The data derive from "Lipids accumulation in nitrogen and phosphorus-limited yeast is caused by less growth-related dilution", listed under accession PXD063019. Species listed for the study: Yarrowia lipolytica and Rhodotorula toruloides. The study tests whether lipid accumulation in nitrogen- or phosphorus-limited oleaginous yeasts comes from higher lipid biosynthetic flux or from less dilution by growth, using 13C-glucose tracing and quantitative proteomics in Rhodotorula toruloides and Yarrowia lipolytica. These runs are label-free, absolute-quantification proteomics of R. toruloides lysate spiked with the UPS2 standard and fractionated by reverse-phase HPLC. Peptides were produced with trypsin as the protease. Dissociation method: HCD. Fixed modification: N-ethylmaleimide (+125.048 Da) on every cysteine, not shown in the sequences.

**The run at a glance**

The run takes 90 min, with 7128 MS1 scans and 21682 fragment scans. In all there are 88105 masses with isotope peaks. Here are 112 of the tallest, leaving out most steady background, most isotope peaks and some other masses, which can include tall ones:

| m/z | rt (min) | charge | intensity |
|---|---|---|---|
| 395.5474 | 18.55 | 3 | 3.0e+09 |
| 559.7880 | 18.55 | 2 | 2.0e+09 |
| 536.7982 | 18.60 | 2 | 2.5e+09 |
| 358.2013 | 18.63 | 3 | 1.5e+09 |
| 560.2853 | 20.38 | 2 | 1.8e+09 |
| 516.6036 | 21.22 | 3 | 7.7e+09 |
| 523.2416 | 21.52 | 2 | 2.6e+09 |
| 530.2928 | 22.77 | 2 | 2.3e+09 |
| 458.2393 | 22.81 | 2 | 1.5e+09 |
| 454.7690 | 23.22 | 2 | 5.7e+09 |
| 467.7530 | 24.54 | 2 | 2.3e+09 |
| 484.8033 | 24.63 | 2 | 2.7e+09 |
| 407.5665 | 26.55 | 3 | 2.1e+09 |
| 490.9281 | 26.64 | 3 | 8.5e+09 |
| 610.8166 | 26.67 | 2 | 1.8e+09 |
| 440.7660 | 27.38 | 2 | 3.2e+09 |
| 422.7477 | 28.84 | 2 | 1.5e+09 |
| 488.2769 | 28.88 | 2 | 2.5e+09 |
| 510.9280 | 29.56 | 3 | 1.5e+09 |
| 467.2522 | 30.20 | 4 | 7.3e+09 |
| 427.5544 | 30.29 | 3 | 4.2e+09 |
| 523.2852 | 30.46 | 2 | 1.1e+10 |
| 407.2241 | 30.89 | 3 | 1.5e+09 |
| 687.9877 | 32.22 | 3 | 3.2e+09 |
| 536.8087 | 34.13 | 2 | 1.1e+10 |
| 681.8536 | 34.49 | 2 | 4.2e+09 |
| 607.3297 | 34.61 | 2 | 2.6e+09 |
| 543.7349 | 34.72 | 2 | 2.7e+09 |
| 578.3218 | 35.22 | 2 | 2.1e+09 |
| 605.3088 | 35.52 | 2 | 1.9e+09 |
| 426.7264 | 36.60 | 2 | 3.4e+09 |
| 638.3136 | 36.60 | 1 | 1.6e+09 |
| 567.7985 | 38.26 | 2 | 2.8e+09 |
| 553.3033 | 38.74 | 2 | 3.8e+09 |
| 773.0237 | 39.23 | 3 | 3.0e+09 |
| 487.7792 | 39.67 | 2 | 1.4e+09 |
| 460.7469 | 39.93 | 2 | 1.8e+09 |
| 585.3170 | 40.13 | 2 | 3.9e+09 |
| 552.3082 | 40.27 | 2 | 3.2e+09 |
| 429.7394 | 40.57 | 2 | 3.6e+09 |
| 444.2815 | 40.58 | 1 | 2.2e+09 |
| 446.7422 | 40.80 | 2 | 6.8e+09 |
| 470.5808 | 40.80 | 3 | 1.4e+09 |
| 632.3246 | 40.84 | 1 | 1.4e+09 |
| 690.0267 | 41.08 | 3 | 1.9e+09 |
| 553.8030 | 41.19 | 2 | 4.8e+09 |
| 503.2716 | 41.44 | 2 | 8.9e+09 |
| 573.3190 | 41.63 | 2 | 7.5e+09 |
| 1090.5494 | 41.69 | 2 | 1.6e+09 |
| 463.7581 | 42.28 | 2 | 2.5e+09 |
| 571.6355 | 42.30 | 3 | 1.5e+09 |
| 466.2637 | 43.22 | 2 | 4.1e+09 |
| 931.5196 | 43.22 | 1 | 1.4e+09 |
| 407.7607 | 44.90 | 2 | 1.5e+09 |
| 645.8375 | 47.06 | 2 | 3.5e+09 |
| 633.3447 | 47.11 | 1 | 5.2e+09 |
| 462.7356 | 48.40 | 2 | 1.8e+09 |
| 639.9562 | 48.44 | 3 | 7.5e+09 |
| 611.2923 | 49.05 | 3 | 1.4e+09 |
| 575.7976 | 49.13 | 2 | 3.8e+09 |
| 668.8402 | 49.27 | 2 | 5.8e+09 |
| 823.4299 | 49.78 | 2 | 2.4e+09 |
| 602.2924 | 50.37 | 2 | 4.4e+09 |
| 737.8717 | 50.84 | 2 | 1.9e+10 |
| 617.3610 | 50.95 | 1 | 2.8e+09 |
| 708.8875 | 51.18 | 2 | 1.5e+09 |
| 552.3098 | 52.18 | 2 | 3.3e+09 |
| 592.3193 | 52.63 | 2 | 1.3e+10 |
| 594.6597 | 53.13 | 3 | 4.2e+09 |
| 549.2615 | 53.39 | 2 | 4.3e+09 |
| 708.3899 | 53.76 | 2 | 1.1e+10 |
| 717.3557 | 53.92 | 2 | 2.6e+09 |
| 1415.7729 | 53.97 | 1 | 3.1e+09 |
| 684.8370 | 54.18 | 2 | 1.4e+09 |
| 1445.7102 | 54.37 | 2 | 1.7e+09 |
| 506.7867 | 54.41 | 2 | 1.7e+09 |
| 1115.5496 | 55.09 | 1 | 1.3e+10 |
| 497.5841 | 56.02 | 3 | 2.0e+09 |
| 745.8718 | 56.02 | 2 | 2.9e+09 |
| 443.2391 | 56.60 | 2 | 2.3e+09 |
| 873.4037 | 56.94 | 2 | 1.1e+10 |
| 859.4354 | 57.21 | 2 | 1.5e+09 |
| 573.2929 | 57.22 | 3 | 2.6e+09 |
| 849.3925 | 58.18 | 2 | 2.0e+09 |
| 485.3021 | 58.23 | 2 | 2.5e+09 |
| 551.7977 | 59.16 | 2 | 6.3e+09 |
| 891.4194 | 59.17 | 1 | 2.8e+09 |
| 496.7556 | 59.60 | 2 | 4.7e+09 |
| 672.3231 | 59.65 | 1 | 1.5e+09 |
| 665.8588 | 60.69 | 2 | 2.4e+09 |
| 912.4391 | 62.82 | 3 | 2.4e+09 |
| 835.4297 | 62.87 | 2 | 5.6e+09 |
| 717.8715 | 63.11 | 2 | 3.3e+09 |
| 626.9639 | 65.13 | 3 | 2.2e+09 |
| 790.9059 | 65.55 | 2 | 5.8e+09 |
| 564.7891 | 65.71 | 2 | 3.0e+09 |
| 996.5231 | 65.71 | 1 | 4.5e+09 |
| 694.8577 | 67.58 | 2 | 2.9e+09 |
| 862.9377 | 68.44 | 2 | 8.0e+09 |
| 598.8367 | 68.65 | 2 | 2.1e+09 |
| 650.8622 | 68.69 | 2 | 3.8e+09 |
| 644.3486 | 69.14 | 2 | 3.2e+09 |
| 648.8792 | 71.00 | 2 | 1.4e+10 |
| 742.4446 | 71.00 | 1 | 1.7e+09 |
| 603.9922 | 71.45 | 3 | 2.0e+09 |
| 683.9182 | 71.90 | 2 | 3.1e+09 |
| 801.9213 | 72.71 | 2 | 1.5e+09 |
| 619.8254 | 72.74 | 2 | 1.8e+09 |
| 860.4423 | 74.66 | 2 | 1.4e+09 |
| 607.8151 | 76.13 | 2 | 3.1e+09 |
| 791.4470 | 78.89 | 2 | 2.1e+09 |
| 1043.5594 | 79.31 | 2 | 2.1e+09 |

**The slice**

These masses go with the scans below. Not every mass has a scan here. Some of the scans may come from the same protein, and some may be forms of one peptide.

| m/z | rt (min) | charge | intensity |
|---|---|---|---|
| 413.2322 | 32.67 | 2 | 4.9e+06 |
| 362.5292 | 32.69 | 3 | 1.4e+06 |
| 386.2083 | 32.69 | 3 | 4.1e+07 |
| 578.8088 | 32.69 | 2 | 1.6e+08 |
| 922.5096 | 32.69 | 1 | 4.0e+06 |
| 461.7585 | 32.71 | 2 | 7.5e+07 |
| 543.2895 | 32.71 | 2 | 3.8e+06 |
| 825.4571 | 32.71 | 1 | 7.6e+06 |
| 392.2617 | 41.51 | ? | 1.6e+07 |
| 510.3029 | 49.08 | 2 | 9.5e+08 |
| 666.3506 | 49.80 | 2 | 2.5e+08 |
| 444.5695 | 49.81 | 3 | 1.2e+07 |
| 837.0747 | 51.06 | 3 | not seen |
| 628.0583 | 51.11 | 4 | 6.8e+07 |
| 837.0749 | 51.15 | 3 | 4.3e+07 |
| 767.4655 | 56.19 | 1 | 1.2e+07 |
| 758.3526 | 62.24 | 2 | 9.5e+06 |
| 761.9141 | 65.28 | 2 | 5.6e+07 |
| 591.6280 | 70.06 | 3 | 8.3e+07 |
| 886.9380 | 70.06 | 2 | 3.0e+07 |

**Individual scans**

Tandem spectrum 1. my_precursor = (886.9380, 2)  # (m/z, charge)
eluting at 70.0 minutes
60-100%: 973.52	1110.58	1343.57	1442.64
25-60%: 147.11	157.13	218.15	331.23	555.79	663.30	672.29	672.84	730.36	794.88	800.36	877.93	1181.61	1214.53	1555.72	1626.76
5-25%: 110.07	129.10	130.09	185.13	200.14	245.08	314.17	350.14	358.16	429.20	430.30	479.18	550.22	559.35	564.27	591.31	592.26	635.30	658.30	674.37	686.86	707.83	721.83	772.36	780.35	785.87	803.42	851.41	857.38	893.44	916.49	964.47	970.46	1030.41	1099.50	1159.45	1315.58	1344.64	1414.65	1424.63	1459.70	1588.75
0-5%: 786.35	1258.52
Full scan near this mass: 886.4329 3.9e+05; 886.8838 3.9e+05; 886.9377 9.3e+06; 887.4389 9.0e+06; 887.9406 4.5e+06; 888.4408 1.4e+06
Proposed peptides:
1. ALEDYAHGLEDEVLAK [0.99]
Source protein: Phosphoribosylaminoimidazole carboxylase (AAT19DRAFT_12132, A0A2T0AFF2)
What each peak is: y9 973.52; y10 1110.58; b12 1343.57; b13 1442.64; y2 218.15; y11 1181.61; b7 800.36; b14 1555.72; y14++ 794.88; y3 331.23; y13++ 730.36; p-H2O++ 877.93; y1 147.11; b12++ 672.29; b11 1214.53; b15 1626.76; y10++ 555.79; y12++ 672.84; b6 663.30; a2 157.13; y5 559.35; b4 429.20; y1-H2O 129.10; b2 185.13; y4 430.30; y8 916.49; a7 772.36; b5 592.26; b9 970.46; b13++ 721.83; b10 1099.50; y7 803.42; b8 857.38; a5 564.27; y1-NH3 130.09; y13 1459.70; y14 1588.75; y6 674.37; y14-H2O++ 785.87; immonium H 110.07; y11++ 591.31; int(LED) 358.16; y2-H2O 200.14; a13 1414.65; int(ED) 245.08; b3 314.17; a12 1315.58; a6 635.30; int(EDYA) 479.18; b13-H2O 1424.63; int(DYA) 350.14

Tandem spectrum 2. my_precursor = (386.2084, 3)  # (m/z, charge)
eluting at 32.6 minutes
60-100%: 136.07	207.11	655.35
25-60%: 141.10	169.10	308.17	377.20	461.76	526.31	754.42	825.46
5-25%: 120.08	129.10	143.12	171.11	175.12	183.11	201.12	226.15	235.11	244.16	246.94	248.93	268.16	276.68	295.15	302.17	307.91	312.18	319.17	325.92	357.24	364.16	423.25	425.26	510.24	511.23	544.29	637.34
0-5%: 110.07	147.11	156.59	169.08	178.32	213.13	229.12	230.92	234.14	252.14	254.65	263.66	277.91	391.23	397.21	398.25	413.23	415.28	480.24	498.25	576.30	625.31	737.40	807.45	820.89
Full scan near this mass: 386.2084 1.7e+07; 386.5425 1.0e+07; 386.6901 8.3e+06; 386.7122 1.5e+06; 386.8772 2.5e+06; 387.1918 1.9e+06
Proposed peptides:
1. AYPAVETIHR [0.99]
Source protein: Phosphoribosylaminoimidazole carboxylase (AAT19DRAFT_12132, A0A2T0AFF2)
What each peak is: immonium Y 136.07; a2 207.11; y5 655.35; y6 754.42; y7 825.46; int(PA) 169.10; y8+++ 308.17; int(PA-CO) 141.10; y4 526.31; y8++ 461.76; y2 312.18; y1 175.12; int(AV-CO) 143.12; y3 425.26; int(PAV) 268.16; b2 235.11; int(AV) 171.11; y5-H2O++ 319.17; y5-H2O 637.34; int(VE-CO) 201.12; y2-NH3 295.15; immonium H 110.07; int(PAVE) 397.21; y7++ 413.23; int(PAVET) 498.25; y4++ 263.66; y6-NH3 737.40; y2++ 156.59; int(VE) 229.12; y7-H2O 807.45; y4-H2O++ 254.65; y3++ 213.13

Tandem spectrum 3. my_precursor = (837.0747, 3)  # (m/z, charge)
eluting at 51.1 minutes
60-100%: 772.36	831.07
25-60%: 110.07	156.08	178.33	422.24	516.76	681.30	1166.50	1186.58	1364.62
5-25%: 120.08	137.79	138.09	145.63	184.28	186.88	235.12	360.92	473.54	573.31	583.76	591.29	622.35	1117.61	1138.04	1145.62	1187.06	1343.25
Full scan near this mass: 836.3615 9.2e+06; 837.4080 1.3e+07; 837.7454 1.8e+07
Proposed peptides:
1. HPTARPGVSEIPTPYEADGEVMR [0.90]
Source protein: BY PROTMAP: gi|472586295|gb|EMS23823.1| nam9 protein, mitochondrial [Rhodosporidium toruloides NP11] gi|647397619|emb|CDR40800.1| RHTO0S05e07404g1_1 [Rhodosporidium toruloides] (FGENESH: predicted gene_12.164, A0A0K3CME2)
What each peak is: p-H2O+++ 831.07; y22++ 1186.58; y10 1166.50; immonium H 110.07; b10++ 516.76; y12 1364.62; b2 235.12; y10++ 583.76; b11 1145.62; a11 1117.61; y21++ 1138.04; b11++ 573.31; y5 591.29

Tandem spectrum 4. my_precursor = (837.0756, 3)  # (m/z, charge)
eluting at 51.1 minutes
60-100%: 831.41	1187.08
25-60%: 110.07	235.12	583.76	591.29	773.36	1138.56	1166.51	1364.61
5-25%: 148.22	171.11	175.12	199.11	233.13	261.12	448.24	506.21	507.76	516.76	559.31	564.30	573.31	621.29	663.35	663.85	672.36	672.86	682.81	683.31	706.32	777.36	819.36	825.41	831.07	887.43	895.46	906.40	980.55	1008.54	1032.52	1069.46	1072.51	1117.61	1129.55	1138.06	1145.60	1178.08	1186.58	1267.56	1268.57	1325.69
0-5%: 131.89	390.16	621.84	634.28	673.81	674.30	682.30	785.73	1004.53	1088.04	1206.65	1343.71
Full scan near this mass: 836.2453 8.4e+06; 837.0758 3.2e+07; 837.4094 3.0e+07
The same precursor as scan 3 and at about the same time. The peaks in common include scan 3's b11, b11++, y5, y10, y10++, y12, y21++ and y22++.
Proposed peptides:
1. HPTARPGVSEIPTPYEADGEVMR [0.99]
Source protein: BY PROTMAP: gi|472586295|gb|EMS23823.1| nam9 protein, mitochondrial [Rhodosporidium toruloides NP11] gi|647397619|emb|CDR40800.1| RHTO0S05e07404g1_1 [Rhodosporidium toruloides] (FGENESH: predicted gene_12.164, A0A0K3CME2)
What each peak is: p-NH3+++ 831.41; y10 1166.51; immonium H 110.07; b2 235.12; y12 1364.61; y10++ 583.76; y5 591.29; b11 1145.60; b11++ 573.31; y22++ 1186.58; b10 1032.52; y21-NH3++ 1129.55; y8 906.40; b10++ 516.76; y7 777.36; y22-NH3++ 1178.08; b11-H2O++ 564.30; a11 1117.61; y9 1069.46; y12++ M+1 683.31; b13++ M+1 672.86; p-H2O+++ 831.07; y11 M+1 1268.57; b10-H2O++ 507.76; int(PY-CO) 233.13; b13-H2O++ M+1 663.85; y12++ 682.81; y11 1267.56; y21++ 1138.06; b13-H2O++ 663.35; y6 706.32; b13++ 672.36; y1 175.12; b13-H2O 1325.69; int(PT) 199.11; int(PY) 261.12; int(PT-CO) 171.11; b12++ 621.84; b13 1343.71; a10 1004.53; y12-NH3++ 674.30; int(PYE) 390.16; y11++ 634.28; y12-H2O++ 673.81

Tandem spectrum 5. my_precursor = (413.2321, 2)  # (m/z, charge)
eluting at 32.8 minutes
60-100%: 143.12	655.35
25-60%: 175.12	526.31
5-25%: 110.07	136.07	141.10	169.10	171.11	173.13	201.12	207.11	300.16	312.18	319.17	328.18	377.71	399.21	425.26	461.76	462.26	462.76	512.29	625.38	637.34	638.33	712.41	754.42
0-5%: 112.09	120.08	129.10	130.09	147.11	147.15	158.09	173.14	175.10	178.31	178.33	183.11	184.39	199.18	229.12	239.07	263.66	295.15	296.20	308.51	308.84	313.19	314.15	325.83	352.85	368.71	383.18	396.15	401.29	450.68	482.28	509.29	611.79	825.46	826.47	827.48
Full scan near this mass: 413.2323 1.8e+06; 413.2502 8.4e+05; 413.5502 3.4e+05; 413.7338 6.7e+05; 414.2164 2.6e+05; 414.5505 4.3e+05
Against scan 2, the neutral mass is about 331.15 Da lighter. The two peak together, so the shorter may have broken off the longer in the ion source. Shared peaks include scan 2's y1, y2, y3, y4, y4++, y5 and y6.
Proposed peptides:
1. AVETIHR [0.99]
Source protein: Phosphoribosylaminoimidazole carboxylase (AAT19DRAFT_12132, A0A2T0AFF2)
What each peak is: y5 655.35; a2 143.12; y4 526.31; y1 175.12; b2 171.11; y5-H2O++ 319.17; y5-H2O 637.34; y2 312.18; immonium H 110.07; int(VE-CO) 201.12; y3 425.26; y5++ 328.18; y6++ 377.71; y5-NH3 638.33; y6 754.42; b3 300.16; y2-NH3 295.15; int(VE) 229.12; y1-NH3 158.09; y4++ 263.66; y6-H2O++ 368.71; y4-NH3 509.29; immonium R-NH3 112.09

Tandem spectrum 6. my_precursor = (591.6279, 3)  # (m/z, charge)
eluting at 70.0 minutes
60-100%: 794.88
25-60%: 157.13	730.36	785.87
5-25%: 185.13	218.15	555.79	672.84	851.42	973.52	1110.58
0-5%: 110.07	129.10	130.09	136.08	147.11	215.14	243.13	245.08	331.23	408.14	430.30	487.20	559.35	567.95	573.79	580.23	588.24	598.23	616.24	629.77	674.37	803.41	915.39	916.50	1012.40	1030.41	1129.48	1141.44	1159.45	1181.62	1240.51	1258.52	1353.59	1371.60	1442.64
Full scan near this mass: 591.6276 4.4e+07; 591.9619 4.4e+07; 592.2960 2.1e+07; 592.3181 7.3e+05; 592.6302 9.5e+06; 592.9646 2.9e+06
Same neutral mass as scan 1, at another charge and at about the same time. The peaks in common include that scan's y8, y9, y10, y10++, y11, y12++, y13++ and y14++.
Proposed peptides:
1. ALEDYAHGLEDEVLAK [0.99]
Source protein: Phosphoribosylaminoimidazole carboxylase (AAT19DRAFT_12132, A0A2T0AFF2)
What each peak is: y14++ 794.88; a2 157.13; y14-H2O++ 785.87; y13++ 730.36; y9 973.52; b2 185.13; y10++ 555.79; y15++ 851.42; y12++ 672.84; y2 218.15; y10 1110.58; y1 147.11; y3 331.23; y15+++ 567.95; y7 803.41; y5 559.35; b13 1442.64; y6 674.37; immonium H 110.07; y8 916.50; y1-H2O 129.10; int(LE-CO) 215.14; y4 430.30; int(ED) 245.08; immonium Y 136.08; int(EDY) 408.14; int(LE) 243.13; y1-NH3 130.09; y11 1181.62; int(DYAH) 487.20

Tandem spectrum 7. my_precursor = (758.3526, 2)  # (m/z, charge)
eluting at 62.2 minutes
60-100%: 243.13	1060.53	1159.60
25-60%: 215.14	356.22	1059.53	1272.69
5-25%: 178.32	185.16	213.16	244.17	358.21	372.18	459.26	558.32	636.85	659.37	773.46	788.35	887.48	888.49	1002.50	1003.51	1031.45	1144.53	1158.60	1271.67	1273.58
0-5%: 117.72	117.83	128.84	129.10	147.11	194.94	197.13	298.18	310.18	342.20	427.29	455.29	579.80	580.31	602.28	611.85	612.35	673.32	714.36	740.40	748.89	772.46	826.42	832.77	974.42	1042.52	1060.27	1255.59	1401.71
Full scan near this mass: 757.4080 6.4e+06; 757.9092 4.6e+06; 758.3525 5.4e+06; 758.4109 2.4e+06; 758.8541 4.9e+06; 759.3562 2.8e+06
Proposed peptides:
1. IEEIGWDAYEYK [0.99]
Source protein: Phosphoribosylaminoimidazole carboxylase (AAT19DRAFT_12132, A0A2T0AFF2)
What each peak is: b2 243.13; a2 215.14; y8 1031.45; y10 1273.58; b3 372.18; y9 1144.53; y6 788.35; y4 602.28; y7 974.42; y5 673.32; y1 147.11; y2 310.18; y1-H2O 129.10

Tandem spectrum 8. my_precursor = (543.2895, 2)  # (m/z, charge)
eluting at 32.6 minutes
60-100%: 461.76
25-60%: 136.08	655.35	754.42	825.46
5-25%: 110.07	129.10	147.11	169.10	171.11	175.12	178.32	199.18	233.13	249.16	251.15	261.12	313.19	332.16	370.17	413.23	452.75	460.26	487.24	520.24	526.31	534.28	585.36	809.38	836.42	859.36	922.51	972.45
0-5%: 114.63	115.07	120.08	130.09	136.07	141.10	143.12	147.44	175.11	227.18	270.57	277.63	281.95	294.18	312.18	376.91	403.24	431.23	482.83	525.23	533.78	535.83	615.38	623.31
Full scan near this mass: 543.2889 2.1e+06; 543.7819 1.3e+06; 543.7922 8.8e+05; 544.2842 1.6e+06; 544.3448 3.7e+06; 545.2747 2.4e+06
Relative to scan 2, this peptide measures about 71.04 Da lighter. The two peak together, so the shorter may have broken off the longer in the ion source. Recurring here: scan 2's y1, y2, y4, y5, y6, y7, y7++ and y8++.
Proposed peptides:
1. YPAVETIHR [0.99]
Source protein: Phosphoribosylaminoimidazole carboxylase (AAT19DRAFT_12132, A0A2T0AFF2)
What each peak is: y8++ 461.76; y7 825.46; y5 655.35; y6 754.42; immonium Y 136.08; y1 175.12; a2 233.13; y8 922.51; b2 261.12; b3 332.16; int(PA) 169.10; y4 526.31; immonium H 110.07; int(IH) 251.15; int(AV) 171.11; y8-H2O++ 452.75; y7++ 413.23; y2 312.18; int(AV-CO) 143.12; int(PA-CO) 141.10; b4 431.23

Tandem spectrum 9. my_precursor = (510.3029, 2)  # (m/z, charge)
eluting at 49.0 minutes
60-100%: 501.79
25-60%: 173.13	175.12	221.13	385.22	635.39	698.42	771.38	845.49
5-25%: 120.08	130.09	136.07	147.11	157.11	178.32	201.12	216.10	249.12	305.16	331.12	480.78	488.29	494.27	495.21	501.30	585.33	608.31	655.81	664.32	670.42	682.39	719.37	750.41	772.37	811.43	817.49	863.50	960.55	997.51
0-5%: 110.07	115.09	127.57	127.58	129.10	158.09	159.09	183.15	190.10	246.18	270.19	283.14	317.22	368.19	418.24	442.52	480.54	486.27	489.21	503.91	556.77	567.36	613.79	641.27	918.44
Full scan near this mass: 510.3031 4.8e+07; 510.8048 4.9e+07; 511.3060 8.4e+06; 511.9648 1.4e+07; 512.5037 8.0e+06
Proposed peptides:
1. RLDTVIFR [0.99]
Source protein: BY PROTMAP: gi|472586295|gb|EMS23823.1| nam9 protein, mitochondrial [Rhodosporidium toruloides NP11] gi|647397619|emb|CDR40800.1| RHTO0S05e07404g1_1 [Rhodosporidium toruloides] (FGENESH: predicted gene_12.164, A0A0K3CME2)
What each peak is: p-NH3++ 501.79; int(TV-CO) 173.13; y5 635.39; y1 175.12; b3 385.22; b6 698.42; b7 845.49; y7 863.50; y2-NH3 305.16; p-H2O++ 501.30; b5 585.33; immonium F 120.08; y6 750.41; a7 817.49; int(TV) 201.12; y1-H2O 157.11; a6 670.42; y1-NH3 158.09; b4 486.27; b3-NH3 368.19; y3-NH3 418.24; b2 270.19
Apparently also in the isolation window: TFYNFATR, charge 2, m/z 510.25; its peaks: b2 249.12; y4 494.27; y5 608.31; y6 771.38; y7 918.44

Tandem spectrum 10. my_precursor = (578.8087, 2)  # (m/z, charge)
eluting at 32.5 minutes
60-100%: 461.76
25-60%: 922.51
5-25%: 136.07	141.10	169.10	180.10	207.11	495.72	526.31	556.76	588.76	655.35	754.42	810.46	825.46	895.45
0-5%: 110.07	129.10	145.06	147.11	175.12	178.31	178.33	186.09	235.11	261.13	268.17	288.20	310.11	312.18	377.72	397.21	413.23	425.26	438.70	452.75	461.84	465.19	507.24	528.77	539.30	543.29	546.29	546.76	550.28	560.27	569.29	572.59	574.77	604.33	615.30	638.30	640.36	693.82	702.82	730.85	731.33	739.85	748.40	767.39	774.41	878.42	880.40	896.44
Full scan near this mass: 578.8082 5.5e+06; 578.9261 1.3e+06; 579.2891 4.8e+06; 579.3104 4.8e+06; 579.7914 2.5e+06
The same neutral mass as scan 2, at another charge and at about the same time. Shared peaks include scan 2's y2, y3, y4, y5, y6, y7, y7++ and y8++.
Proposed peptides:
1. AYPAVETIHR [0.99]
Source protein: Phosphoribosylaminoimidazole carboxylase (AAT19DRAFT_12132, A0A2T0AFF2)
What each peak is: y8++ 461.76; y8 922.51; y6 754.42; a2 207.11; y7 825.46; y5 655.35; int(PA) 169.10; y4 526.31; immonium Y 136.07; int(PA-CO) 141.10; y1 175.12; b2 235.11; immonium H 110.07; int(PAV) 268.17; y2 312.18; y9++ 543.29; y3 425.26; int(PAVE) 397.21; y8-H2O++ 452.75; int(YP) 261.13; y6++ 377.72; y7++ 413.23

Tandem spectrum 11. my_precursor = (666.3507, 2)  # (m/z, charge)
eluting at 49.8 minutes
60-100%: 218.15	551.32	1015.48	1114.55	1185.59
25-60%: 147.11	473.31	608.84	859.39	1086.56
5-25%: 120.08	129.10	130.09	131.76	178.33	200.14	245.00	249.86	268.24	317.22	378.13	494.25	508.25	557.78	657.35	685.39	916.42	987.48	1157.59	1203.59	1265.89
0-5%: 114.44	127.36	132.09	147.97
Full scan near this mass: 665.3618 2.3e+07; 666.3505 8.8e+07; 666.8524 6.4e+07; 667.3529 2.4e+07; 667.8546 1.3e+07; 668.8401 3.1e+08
Proposed peptides:
1. DDFLRPDGVVAK [0.99]
Source protein: Phosphoribosylaminoimidazole carboxylase (AAT19DRAFT_12132, A0A2T0AFF2)
What each peak is: b9 1015.48; b10 1114.55; y2 218.15; b11 1185.59; y10++ 551.32; y1 147.11; y11++ 608.84; b7 859.39; a10 1086.56; y5 473.31; y1-H2O 129.10; b8 916.42; a11 1157.59; y3 317.22; y7 685.39; y1-NH3 130.09; b9++ 508.25; y2-H2O 200.14; b3 378.13; p-H2O++ 657.35; a9 987.48; b10++ 557.78; immonium F 120.08

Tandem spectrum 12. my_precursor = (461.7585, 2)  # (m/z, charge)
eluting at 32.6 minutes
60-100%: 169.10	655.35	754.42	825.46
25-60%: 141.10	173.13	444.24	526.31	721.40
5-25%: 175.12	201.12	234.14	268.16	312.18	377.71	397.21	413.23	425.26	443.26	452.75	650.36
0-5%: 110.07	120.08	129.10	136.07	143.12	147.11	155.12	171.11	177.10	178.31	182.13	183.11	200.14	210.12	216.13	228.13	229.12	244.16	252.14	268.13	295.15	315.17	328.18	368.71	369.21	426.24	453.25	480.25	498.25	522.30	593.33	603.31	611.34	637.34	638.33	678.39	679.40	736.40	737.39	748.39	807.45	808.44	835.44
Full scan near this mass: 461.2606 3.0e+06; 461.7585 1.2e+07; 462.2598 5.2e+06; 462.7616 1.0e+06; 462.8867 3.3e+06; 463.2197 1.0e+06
Relative to scan 5, this peptide measures about 97.05 Da heavier. Recurring here: that scan's y1, y2, y3, y4, y5, y5++, y6 and y6++. Moved by the same mass: that scan's b2 to 268.16 (b3 here), b3 to 397.21 (b4 here).
Proposed peptides:
1. PAVETIHR [0.99]
Source protein: Phosphoribosylaminoimidazole carboxylase (AAT19DRAFT_12132, A0A2T0AFF2)
What each peak is: y6 754.42; y7 825.46; b2 169.10; y5 655.35; a2 141.10; y4 526.31; y1 175.12; b3 268.16; int(VE-CO) 201.12; y2 312.18; y7++ 413.23; y6++ 377.71; p-H2O++ 452.75; y3 425.26; b4 397.21; y5-H2O 637.34; int(AV-CO) 143.12; immonium H 110.07; b6-H2O 593.33; b5-H2O 480.25; b7 748.39; y2-NH3 295.15; y7-H2O 807.45; y6-NH3 737.39; b5 498.25; int(VE) 229.12; p-NH3++ 453.25; int(AV) 171.11; y6-H2O 736.40; y7-NH3 808.44; y5++ 328.18; a4 369.21; y5-NH3 638.33; b6 611.34; y6-H2O++ 368.71

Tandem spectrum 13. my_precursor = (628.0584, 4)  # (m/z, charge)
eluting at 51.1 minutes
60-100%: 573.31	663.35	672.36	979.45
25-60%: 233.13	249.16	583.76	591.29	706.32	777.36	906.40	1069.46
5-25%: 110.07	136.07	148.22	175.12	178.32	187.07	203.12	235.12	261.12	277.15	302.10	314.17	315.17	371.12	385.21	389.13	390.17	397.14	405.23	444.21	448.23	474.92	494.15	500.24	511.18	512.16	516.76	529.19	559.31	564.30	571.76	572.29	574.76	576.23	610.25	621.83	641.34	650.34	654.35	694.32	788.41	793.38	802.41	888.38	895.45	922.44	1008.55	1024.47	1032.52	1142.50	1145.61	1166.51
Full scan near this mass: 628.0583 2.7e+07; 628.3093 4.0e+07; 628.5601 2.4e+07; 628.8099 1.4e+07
Same neutral mass as scan 4, in a different charge state and at about the same time. Recurring here: that scan's y1, y5, y6, y7, y8, y9, y10 and y10++.
Proposed peptides:
1. HPTARPGVSEIPTPYEADGEVMR [0.99]
Source protein: BY PROTMAP: gi|472586295|gb|EMS23823.1| nam9 protein, mitochondrial [Rhodosporidium toruloides NP11] gi|647397619|emb|CDR40800.1| RHTO0S05e07404g1_1 [Rhodosporidium toruloides] (FGENESH: predicted gene_12.164, A0A0K3CME2)
What each peak is: b13++ 672.36; b11++ 573.31; b13-H2O++ 663.35; y7 777.36; y8 906.40; y6 706.32; y5 591.29; y10++ 583.76; y9 1069.46; int(PY-CO) 233.13; y10 1166.51; b10++ 516.76; int(PYE) 390.17; b2 235.12; immonium Y 136.07; immonium H 110.07; int(PY) 261.12; b15++ 802.41; b11-H2O++ 564.30; y3 405.23; b11 1145.61; y1 175.12; y3++ 203.12; int(DGE) 302.10; b12++ 621.83; y8-H2O 888.38; y10-H2O++ 574.76; int(AD) 187.07; int(PYEAD) 576.23; b10 1032.52
Apparently also in the isolation window: LYGEVDFEGAR, charge 2, m/z 628.30; its peaks: b2 277.15; y6 694.32; y7 793.38; y9 979.45; y10 1142.50

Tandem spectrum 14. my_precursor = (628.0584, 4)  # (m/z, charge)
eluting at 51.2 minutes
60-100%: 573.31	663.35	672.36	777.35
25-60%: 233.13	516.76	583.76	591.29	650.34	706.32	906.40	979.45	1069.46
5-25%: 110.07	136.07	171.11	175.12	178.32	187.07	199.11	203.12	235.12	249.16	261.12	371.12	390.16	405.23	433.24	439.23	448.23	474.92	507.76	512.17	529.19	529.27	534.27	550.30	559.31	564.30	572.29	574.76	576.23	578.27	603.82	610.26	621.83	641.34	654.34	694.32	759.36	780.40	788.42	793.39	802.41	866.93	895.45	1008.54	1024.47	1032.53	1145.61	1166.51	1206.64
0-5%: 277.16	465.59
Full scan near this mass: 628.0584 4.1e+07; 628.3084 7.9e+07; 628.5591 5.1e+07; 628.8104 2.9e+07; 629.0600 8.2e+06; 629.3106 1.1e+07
The same precursor as scan 13 and at about the same time. Recurring here: that scan's y3++, y5, y6, y7, y8, y9, y10 and y10++.
Proposed peptides:
1. HPTARPGVSEIPTPYEADGEVMR [0.99]
Source protein: BY PROTMAP: gi|472586295|gb|EMS23823.1| nam9 protein, mitochondrial [Rhodosporidium toruloides NP11] gi|647397619|emb|CDR40800.1| RHTO0S05e07404g1_1 [Rhodosporidium toruloides] (FGENESH: predicted gene_12.164, A0A0K3CME2)
What each peak is: b13++ 672.36; b13-H2O++ 663.35; b11++ 573.31; y7 777.35; y8 906.40; y6 706.32; y5 591.29; b10++ 516.76; y10++ 583.76; int(PY-CO) 233.13; y9 1069.46; y10 1166.51; int(PYE) 390.16; b2 235.12; immonium H 110.07; b11-H2O++ 564.30; int(PY) 261.12; y3 405.23; b15++ 802.41; b12++ 621.83; b11 1145.61; y1 175.12; immonium Y 136.07; b16++ 866.93; b10 1032.53; y4 534.27; y3++ 203.12; int(PT) 199.11; y10-H2O++ 574.76; int(PYEAD) 576.23; int(PT-CO) 171.11; b10-H2O++ 507.76; int(AD) 187.07

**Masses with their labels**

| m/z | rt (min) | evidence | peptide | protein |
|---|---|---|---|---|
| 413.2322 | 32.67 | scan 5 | AVETIHR | Phosphoribosylaminoimidazole carboxylase (A0A2T0AFF2) |
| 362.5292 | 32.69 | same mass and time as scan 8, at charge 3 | YPAVETIHR | Phosphoribosylaminoimidazole carboxylase (A0A2T0AFF2) |
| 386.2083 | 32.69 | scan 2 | AYPAVETIHR | Phosphoribosylaminoimidazole carboxylase (A0A2T0AFF2) |
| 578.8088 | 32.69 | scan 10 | AYPAVETIHR | Phosphoribosylaminoimidazole carboxylase (A0A2T0AFF2) |
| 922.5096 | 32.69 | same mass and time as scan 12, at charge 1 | PAVETIHR | Phosphoribosylaminoimidazole carboxylase (A0A2T0AFF2) |
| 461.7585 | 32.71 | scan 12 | PAVETIHR | Phosphoribosylaminoimidazole carboxylase (A0A2T0AFF2) |
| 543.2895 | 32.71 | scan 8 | YPAVETIHR | Phosphoribosylaminoimidazole carboxylase (A0A2T0AFF2) |
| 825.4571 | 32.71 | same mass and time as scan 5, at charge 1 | AVETIHR | Phosphoribosylaminoimidazole carboxylase (A0A2T0AFF2) |
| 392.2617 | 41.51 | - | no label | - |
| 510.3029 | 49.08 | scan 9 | RLDTVIFR | BY PROTMAP: gi|472586295|gb|EMS23823.1| nam9 protein, mitochondrial [Rhodosporidium toruloides NP11] gi|647397619|emb|CDR40800.1| RHTO0S05e07404g1_1 [Rhodosporidium toruloides] (A0A0K3CME2) |
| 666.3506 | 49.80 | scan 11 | DDFLRPDGVVAK | Phosphoribosylaminoimidazole carboxylase (A0A2T0AFF2) |
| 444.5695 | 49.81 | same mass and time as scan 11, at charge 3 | DDFLRPDGVVAK | Phosphoribosylaminoimidazole carboxylase (A0A2T0AFF2) |
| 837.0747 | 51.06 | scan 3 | HPTARPGVSEIPTPYEADGEVMR | BY PROTMAP: gi|472586295|gb|EMS23823.1| nam9 protein, mitochondrial [Rhodosporidium toruloides NP11] gi|647397619|emb|CDR40800.1| RHTO0S05e07404g1_1 [Rhodosporidium toruloides] (A0A0K3CME2) |
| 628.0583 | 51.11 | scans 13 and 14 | HPTARPGVSEIPTPYEADGEVMR | BY PROTMAP: gi|472586295|gb|EMS23823.1| nam9 protein, mitochondrial [Rhodosporidium toruloides NP11] gi|647397619|emb|CDR40800.1| RHTO0S05e07404g1_1 [Rhodosporidium toruloides] (A0A0K3CME2) |
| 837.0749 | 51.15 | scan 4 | HPTARPGVSEIPTPYEADGEVMR | BY PROTMAP: gi|472586295|gb|EMS23823.1| nam9 protein, mitochondrial [Rhodosporidium toruloides NP11] gi|647397619|emb|CDR40800.1| RHTO0S05e07404g1_1 [Rhodosporidium toruloides] (A0A0K3CME2) |
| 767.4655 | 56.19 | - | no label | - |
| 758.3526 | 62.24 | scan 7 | IEEIGWDAYEYK | Phosphoribosylaminoimidazole carboxylase (A0A2T0AFF2) |
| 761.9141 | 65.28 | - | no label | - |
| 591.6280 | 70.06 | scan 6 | ALEDYAHGLEDEVLAK | Phosphoribosylaminoimidazole carboxylase (A0A2T0AFF2) |
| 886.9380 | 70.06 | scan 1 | ALEDYAHGLEDEVLAK | Phosphoribosylaminoimidazole carboxylase (A0A2T0AFF2) |

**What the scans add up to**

- Scans 1, 2, 5, 6, 7, 8, 10, 11 and 12: 7 peptides of Phosphoribosylaminoimidazole carboxylase (AAT19DRAFT_12132, A0A2T0AFF2). These scans cover residues 255-264, 396-407, 617-632 and 636-647 of its 648 residues.
- Scans 3, 4, 9, 13 and 14: 2 peptides of BY PROTMAP: gi|472586295|gb|EMS23823.1| nam9 protein, mitochondrial [Rhodosporidium toruloides NP11] gi|647397619|emb|CDR40800.1| RHTO0S05e07404g1_1 [Rhodosporidium toruloides] (FGENESH: predicted gene_12.164, A0A0K3CME2). These scans cover residues 107-114 and 258-280 of its 307 residues.